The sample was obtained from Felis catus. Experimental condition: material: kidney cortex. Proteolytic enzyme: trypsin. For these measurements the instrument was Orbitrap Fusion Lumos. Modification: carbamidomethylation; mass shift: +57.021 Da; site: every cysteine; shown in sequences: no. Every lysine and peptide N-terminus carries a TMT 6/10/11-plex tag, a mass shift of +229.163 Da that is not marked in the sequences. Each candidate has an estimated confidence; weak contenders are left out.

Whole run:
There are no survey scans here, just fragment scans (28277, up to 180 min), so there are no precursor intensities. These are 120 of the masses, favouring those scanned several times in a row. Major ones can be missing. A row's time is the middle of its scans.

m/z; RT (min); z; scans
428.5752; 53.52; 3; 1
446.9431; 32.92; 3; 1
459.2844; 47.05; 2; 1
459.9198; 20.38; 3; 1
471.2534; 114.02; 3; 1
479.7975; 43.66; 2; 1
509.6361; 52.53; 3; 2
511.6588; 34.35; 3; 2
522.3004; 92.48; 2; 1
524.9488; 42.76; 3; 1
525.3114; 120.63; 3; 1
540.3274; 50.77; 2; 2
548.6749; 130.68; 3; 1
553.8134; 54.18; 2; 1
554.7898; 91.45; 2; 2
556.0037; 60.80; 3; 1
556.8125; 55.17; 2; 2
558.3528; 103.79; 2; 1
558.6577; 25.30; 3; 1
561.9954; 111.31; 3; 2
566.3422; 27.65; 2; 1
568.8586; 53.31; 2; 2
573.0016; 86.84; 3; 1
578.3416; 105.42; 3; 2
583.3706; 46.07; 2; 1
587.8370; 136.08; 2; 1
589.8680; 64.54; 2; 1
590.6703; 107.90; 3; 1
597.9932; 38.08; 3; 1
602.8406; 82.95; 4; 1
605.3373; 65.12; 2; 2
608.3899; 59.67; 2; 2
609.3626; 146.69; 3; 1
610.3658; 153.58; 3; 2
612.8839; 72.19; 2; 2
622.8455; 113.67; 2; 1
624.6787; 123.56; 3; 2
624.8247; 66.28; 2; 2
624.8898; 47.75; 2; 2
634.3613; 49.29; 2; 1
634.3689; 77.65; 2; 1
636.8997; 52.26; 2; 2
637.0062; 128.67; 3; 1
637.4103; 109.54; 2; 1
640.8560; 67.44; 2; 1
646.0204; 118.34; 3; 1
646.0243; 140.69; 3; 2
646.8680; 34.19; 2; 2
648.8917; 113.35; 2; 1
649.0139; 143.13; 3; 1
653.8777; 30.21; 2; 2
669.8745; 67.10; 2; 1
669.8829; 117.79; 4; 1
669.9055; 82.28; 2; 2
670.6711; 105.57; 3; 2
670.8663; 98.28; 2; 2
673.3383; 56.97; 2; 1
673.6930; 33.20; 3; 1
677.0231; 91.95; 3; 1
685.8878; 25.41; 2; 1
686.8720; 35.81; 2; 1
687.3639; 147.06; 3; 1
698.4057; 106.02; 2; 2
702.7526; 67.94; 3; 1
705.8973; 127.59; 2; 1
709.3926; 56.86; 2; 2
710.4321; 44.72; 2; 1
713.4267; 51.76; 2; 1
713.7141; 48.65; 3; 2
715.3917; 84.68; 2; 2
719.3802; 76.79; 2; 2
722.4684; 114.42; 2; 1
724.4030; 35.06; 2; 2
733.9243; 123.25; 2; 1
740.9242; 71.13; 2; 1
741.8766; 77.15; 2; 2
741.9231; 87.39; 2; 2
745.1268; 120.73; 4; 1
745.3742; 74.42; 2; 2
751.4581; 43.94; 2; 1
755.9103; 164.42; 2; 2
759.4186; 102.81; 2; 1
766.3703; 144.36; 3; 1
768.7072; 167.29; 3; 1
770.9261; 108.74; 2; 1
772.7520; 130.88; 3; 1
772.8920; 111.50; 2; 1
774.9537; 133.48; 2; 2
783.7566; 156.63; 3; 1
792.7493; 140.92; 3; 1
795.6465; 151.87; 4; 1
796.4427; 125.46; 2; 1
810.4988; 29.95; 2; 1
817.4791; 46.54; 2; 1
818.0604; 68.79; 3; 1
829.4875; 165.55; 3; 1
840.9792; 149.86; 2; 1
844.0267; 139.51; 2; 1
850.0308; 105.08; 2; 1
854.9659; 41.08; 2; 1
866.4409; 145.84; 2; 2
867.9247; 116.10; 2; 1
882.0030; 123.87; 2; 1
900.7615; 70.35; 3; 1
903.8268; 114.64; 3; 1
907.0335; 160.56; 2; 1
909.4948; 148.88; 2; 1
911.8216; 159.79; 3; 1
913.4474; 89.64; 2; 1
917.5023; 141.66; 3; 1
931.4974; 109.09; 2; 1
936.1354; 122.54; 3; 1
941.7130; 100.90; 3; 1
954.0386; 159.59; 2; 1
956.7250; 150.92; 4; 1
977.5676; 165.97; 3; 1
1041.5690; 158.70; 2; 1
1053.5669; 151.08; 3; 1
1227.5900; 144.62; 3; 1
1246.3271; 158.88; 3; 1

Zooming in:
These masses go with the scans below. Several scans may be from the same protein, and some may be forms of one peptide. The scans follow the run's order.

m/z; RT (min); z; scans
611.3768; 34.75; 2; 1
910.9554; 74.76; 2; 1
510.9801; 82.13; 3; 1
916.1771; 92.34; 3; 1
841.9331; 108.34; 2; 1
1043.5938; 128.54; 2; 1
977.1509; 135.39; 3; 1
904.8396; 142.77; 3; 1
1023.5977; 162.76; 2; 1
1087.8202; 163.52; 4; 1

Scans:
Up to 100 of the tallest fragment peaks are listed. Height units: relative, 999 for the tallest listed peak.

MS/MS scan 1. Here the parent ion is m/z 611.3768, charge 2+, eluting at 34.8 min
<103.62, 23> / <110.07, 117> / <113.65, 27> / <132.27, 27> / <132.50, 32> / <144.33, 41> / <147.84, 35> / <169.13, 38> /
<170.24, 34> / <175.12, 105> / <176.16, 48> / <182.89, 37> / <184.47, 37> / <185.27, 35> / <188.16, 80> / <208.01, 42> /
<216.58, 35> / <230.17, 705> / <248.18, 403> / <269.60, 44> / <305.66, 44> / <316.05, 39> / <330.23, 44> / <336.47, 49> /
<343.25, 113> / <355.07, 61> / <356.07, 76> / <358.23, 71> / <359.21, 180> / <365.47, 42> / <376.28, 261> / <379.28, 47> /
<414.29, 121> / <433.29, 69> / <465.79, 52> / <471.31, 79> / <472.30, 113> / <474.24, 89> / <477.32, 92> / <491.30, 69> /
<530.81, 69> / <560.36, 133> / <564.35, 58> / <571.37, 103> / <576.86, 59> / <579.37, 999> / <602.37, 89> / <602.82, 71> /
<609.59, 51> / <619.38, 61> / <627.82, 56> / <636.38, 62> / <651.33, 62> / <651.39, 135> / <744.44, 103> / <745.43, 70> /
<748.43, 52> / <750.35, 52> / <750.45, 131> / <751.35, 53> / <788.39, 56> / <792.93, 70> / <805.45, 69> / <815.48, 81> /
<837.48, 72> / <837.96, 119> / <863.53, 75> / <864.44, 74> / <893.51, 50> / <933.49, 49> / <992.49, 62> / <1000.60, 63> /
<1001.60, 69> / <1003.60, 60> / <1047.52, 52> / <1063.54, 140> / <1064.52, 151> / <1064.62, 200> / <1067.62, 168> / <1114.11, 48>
Peak annotations: tag ion = 230.17; b1 = 359.21; y1 = 376.28; b2 = 472.30; y2 = 477.32; y3 = 564.35; b3 = 571.37; precursor-H2O++ = 602.37; y4 = 651.39; b5 = 745.43; y5 = 750.45; y6 = 863.53
Proposed sequence: EIVSSTK (secure, 99%)
Protein: Early endosome antigen 1 (EEA1, A0ABI7XHW7)

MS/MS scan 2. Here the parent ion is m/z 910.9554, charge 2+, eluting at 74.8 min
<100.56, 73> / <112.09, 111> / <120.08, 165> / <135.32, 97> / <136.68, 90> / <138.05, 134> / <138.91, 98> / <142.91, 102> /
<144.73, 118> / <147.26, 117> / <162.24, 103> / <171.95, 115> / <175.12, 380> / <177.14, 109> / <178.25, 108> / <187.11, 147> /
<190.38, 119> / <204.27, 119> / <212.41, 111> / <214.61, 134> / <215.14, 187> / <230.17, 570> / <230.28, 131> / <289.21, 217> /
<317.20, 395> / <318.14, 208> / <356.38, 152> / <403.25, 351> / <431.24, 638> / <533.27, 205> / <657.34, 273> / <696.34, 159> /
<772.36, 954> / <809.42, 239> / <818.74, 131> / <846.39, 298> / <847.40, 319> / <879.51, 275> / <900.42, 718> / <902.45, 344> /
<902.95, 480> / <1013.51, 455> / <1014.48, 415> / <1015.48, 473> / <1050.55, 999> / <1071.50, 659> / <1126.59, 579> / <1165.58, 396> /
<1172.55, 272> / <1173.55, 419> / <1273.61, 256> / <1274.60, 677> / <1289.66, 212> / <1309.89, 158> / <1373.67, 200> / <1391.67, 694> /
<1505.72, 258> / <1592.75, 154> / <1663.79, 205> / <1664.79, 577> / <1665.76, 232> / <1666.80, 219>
Peak annotations: none
Proposed sequence: unknown
Some peaks fit a peptide that may have been co-isolated: SNPEDQILYQTER, 2+, precursor 911.46. Ions: y1 = 175.12; b2 = 431.24; y4 = 533.27; b4 = 657.34; b5 = 772.36; y6 = 809.42; b6 = 900.42; b7 = 1013.51; y8 = 1050.55; b8 = 1126.59; y9 = 1165.58; b9 = 1289.66; y11 = 1391.67; y12 = 1505.72

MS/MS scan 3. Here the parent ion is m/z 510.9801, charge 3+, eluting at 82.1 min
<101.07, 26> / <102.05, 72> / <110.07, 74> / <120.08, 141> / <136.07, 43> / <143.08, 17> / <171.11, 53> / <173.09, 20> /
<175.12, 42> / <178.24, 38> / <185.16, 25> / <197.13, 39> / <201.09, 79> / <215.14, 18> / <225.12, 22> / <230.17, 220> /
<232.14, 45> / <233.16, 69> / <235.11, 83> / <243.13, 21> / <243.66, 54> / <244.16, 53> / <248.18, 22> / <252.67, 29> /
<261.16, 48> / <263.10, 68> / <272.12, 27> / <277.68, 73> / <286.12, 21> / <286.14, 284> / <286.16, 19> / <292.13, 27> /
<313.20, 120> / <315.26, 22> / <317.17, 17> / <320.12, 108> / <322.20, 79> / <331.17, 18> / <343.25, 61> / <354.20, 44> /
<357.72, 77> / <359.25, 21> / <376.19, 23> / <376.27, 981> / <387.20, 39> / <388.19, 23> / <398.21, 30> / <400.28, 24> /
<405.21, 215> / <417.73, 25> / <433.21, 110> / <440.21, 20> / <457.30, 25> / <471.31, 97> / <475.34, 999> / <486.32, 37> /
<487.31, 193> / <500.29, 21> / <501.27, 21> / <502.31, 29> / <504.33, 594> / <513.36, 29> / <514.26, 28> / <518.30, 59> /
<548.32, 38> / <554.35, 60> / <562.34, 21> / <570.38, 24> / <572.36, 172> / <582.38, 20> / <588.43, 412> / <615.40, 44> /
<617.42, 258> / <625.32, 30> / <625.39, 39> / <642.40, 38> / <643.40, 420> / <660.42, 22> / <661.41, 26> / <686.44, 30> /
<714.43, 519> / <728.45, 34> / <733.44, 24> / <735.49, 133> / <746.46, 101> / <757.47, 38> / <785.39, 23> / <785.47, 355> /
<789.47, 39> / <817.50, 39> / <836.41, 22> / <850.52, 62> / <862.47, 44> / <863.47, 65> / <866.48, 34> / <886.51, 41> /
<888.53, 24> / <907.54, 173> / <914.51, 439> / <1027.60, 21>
Peak annotations: immonium Q = 101.07; immonium E = 102.05; AA internal = 143.08; TA internal = 173.09; AE internal = 201.09; EL-CO internal = 215.14; EL-H2O internal = 225.12; tag ion = 230.17; EL internal = 243.13; y2-NH3++ = 244.16; y2++ = 252.67; AAE internal = 272.12; a1 = 315.26; b1 = 343.25; y1-NH3 = 359.25; y1 = 376.27; b2 = 471.31; y2-H2O = 486.32; y2-NH3 = 487.31; y2 = 504.33; b3-H2O = 554.35; b3 = 572.36; a4 = 615.40; y3 = 617.42; b4-H2O = 625.39; b4 = 643.40; a5 = 686.44; b5 = 714.43; y4-H2O = 728.45; y4 = 746.46; a6 = 757.47; b6 = 785.47; y5 = 817.50; a7 = 886.51; y6 = 888.53; b7 = 914.51; b8 = 1027.60
Proposed sequence: IQTAAAELQK (secure, 99%)
Protein: Early endosome antigen 1 (EEA1, A0ABI7XHW7)

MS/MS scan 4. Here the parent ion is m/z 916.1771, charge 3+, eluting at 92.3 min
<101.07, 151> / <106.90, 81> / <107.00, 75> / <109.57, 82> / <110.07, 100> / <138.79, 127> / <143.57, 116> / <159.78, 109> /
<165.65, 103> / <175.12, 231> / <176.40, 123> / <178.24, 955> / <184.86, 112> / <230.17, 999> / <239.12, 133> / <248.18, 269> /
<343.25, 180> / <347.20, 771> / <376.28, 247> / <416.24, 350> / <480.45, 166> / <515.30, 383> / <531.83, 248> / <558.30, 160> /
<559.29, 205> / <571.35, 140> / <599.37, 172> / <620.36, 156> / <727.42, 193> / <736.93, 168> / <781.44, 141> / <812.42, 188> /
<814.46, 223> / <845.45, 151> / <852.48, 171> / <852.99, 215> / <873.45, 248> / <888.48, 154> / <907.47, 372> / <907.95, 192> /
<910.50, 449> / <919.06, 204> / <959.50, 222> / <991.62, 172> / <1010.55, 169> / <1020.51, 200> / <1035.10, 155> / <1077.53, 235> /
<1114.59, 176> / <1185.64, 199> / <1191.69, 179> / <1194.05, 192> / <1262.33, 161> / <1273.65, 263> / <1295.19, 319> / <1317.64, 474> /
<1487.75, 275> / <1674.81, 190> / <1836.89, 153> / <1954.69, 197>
Peak annotations: immonium Q = 101.07; tag ion = 230.17; b1 = 343.25; y1 = 376.28; y5++ = 531.83; b3 = 599.37; b4 = 727.42; y9++ = 781.44; b5 = 814.46; y11++ = 852.48; y11++ M+1 = 852.99; precursor-NH3+++ = 910.50; y4 = 991.62; y14++ = 1010.55; b8 = 1114.59; b9 = 1185.64; y6 = 1191.69
Proposed sequence: LQQQSTQAAQELEAEKEK (secure, 99%)
Protein: Early endosome antigen 1 (EEA1, A0ABI7XHW7)

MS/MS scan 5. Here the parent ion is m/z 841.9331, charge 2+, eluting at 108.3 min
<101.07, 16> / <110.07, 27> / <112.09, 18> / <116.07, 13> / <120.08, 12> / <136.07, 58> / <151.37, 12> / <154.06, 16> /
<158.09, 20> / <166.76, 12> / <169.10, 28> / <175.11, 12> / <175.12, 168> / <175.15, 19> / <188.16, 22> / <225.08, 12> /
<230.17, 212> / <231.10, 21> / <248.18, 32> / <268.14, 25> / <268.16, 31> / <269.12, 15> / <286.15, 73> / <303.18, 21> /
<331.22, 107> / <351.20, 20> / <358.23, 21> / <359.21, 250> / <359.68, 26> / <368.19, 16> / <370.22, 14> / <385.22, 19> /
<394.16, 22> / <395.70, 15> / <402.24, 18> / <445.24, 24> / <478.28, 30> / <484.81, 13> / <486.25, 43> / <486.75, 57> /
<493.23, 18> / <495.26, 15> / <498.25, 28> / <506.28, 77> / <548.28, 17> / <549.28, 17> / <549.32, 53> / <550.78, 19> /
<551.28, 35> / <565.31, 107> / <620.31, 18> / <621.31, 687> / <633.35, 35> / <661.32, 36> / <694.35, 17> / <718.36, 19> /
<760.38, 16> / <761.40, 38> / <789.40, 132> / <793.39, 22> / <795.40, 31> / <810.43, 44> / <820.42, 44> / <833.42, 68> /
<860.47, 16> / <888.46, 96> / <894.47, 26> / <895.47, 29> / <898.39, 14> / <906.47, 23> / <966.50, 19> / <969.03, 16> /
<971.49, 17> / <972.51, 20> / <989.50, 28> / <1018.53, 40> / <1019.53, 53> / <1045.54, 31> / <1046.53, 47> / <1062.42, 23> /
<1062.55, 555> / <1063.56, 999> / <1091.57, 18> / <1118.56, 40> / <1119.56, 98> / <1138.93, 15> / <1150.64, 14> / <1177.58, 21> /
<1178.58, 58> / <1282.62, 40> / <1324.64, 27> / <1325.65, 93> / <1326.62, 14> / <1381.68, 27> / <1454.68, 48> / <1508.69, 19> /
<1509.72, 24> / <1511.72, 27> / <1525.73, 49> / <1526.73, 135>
Peak annotations: immonium Q = 101.07; immonium R-NH3 = 112.09; immonium F = 120.08; immonium Y = 136.07; y1-NH3 = 158.09; PA internal = 169.10; y1 = 175.12; tag ion = 230.17; TE internal = 231.10; PAV internal = 268.16; y2-NH3 = 286.15; y2 = 303.18; a1 = 331.22; b1 = 359.21; y3-NH3 = 385.22; TEY internal = 394.16; y3 = 402.24; a2 = 478.28; VTEY internal = 493.23; PAVTE internal = 498.25; b2 = 506.28; y4-NH3 = 548.28; y4 = 565.31; b3 = 621.31; PAVTEY internal = 661.32; y5 = 694.35; b4 = 718.36; a5 = 761.40; b5 = 789.40; y6 = 795.40; precursor-NH3++ = 833.42; a6 = 860.47; b6 = 888.46; y7 = 894.47; y7 M+1 = 895.47; b7-H2O = 971.49; b7 = 989.50; y9 = 1062.55; b8 = 1118.56; y10 = 1177.58; y11 = 1324.64
Proposed sequence: EFDPAVTEYVQR (secure, 99%)
Protein: Fructose-1,6-bisphosphatase 1 (FBP1, A0ABI7WF20)

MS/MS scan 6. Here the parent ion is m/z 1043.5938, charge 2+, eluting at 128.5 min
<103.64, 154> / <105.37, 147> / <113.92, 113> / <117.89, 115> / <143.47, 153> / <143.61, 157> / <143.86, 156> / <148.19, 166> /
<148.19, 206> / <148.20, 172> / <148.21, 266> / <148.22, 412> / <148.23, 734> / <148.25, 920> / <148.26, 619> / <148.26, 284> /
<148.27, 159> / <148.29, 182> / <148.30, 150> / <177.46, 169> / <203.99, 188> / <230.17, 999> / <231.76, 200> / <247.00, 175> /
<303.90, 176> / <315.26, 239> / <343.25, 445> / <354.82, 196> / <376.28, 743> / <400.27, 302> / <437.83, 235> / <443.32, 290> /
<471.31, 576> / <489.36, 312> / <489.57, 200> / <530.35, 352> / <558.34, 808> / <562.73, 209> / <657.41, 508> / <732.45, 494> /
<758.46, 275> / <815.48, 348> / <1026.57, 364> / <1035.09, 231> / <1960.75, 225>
Peak annotations: tag ion = 230.17; a1 = 315.26; b1 = 343.25; y1 = 376.28; b2 = 400.27; a3 = 443.32; b3 = 471.31; y2 = 489.36; a4 = 530.35; b4 = 558.34; b5 = 657.41; y4 = 732.45; b6 = 758.46; b7 = 815.48; y7-NH3 = 1026.57; precursor-NH3++ = 1035.09
Proposed sequence: LGASVTGIDPVDENIK (secure, 99%)
Protein: Ubiquinone biosynthesis O-methyltransferase, mitochondrial (COQ3, A0ABI7WVA4)

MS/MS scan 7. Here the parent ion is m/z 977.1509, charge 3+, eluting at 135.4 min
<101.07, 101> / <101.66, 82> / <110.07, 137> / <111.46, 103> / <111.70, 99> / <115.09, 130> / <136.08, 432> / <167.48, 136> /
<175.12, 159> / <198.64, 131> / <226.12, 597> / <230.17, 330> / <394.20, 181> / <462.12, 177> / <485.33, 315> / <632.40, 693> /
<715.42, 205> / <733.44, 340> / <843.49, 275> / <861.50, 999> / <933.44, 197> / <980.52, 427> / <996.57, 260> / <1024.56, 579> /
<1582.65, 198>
Peak annotations: none
Proposed sequence: unknown

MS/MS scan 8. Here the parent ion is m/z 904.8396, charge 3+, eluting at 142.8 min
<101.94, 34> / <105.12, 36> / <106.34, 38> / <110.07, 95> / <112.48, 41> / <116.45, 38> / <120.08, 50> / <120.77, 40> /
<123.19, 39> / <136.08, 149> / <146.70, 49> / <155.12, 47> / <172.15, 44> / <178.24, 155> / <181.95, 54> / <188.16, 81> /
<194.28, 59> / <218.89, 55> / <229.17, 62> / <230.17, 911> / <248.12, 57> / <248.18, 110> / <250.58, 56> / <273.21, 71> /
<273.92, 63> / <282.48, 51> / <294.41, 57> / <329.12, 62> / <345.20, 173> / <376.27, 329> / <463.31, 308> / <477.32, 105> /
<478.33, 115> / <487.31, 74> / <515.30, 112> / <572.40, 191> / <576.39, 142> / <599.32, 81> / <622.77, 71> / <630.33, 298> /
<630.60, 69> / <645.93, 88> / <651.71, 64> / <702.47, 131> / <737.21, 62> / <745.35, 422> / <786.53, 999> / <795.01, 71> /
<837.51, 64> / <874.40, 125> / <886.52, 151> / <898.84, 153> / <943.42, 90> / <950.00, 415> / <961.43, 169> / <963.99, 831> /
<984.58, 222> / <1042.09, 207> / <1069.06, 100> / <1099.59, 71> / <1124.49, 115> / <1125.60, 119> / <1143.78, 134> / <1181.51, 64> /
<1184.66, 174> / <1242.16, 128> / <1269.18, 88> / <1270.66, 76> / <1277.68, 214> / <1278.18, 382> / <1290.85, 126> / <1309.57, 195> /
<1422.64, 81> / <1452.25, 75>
Peak annotations: immonium F = 120.08; immonium Y = 136.08; tag ion = 230.17; b1 = 345.20; y1 = 376.27; y2 = 463.31; a3 = 487.31; b3 = 515.30; y6++ = 572.40; y3 = 576.39; b4 = 630.33; y7++ = 645.93; y8++ = 702.47; b5 = 745.35; y5 = 786.53; y10++ = 795.01; b6 = 874.40; precursor-H2O+++ = 898.84; b7-H2O = 943.42; b7 = 961.43; b13++ = 963.99; y13++ = 984.58; y14++ = 1042.09; b15++ = 1069.06; y15++ = 1099.59; b8 = 1124.49; b16++ = 1125.60; y6 = 1143.78; b9 = 1181.51; y17++ = 1184.66; y7 = 1290.85; b10 = 1309.57; b11 = 1422.64
Proposed sequence: DGIDDESYGQIFKPIISK (secure, 99%)
Protein: Histone deacetylase 2 (HDAC2, A0ABI7X931)

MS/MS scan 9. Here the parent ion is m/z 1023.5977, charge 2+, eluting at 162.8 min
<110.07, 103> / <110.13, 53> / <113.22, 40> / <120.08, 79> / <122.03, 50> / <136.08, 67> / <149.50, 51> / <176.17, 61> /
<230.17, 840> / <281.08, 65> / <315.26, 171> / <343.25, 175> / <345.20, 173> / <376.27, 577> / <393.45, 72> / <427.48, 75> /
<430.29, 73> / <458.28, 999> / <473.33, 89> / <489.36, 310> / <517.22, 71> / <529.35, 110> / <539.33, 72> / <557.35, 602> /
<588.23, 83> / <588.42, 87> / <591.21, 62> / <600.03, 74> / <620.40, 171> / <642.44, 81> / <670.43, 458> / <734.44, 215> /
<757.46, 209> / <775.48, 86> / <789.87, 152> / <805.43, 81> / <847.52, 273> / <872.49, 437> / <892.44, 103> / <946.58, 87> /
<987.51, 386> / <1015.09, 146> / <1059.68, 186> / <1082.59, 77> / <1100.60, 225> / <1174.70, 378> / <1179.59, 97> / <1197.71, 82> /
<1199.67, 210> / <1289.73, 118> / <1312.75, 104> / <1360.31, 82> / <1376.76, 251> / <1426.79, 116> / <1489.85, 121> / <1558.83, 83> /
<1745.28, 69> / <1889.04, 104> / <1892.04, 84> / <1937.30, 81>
Peak annotations: tag ion = 230.17; a1 = 315.26; b1 = 343.25; y1 = 376.27; a2 = 430.29; b2 = 458.28; y2 = 489.36; a3 = 529.35; b3-H2O = 539.33; b3 = 557.35; y3 = 620.40; a4 = 642.44; b4 = 670.43; y4 = 734.44; b5 = 757.46; y5 = 847.52; b6 = 872.49; b7 = 987.51; precursor-NH3++ = 1015.09; y7 = 1059.68; b8-H2O = 1082.59; b8 = 1100.60; y8 = 1174.70; b9 = 1199.67; y9 = 1289.73; b10 = 1312.75; y10 = 1376.76; b11 = 1426.79; y11 = 1489.85
Proposed sequence: LDVLSN[Deamidated]DLVINMLK (secure, 99%)
Protein: Fructose-1,6-bisphosphatase 1 (FBP1, A0ABI7WF20)

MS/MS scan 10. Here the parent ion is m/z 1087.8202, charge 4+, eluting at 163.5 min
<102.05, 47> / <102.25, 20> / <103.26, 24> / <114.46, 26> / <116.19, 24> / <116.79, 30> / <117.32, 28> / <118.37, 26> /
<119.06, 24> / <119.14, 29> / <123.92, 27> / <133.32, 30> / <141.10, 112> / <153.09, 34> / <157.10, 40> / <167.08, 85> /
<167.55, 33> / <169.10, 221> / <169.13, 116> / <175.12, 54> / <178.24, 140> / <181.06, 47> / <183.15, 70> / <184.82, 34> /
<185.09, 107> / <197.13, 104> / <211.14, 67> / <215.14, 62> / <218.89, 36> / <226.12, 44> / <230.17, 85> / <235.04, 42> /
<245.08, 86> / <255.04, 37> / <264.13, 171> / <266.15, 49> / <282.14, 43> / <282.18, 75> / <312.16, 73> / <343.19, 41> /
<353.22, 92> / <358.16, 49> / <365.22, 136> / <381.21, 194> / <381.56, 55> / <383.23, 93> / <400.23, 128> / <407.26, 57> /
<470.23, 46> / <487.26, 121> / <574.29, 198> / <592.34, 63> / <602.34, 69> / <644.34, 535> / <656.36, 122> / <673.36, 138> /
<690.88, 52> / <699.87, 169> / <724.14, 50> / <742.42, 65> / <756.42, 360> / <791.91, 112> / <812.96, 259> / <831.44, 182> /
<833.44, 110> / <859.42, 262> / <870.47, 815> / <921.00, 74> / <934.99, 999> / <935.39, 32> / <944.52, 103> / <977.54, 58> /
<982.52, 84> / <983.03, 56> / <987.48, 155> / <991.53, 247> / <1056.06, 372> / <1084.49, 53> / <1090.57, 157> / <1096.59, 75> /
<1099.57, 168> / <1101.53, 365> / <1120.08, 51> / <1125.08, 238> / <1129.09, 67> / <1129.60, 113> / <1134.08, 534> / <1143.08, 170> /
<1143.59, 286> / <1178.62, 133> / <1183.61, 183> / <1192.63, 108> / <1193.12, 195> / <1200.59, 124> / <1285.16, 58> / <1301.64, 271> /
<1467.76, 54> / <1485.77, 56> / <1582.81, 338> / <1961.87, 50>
Peak annotations: none
Proposed sequence: no confident match

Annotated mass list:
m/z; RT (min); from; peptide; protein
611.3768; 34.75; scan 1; EIVSSTK; EEA1
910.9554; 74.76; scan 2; unassigned; -
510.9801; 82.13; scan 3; IQTAAAELQK; EEA1
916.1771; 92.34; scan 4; LQQQSTQAAQELEAEKEK; EEA1
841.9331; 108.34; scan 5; EFDPAVTEYVQR; FBP1
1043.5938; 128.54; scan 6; LGASVTGIDPVDENIK; COQ3
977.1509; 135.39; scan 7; unassigned; -
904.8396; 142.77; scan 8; DGIDDESYGQIFKPIISK; HDAC2
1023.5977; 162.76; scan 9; LDVLSN[Deamidated]DLVINMLK; FBP1
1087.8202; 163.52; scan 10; unassigned; -

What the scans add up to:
- Scans 1, 3 and 4: 3 peptides of Early endosome antigen 1 (EEA1, A0ABI7XHW7). These scans cover residues 786-792, 841-850 and 1003-1020 of its 1418 residues.
- Scans 5 and 9: 2 peptides of Fructose-1,6-bisphosphatase 1 (FBP1, A0ABI7WF20). These scans cover residues 74-87 and 219-230 of its 338 residues.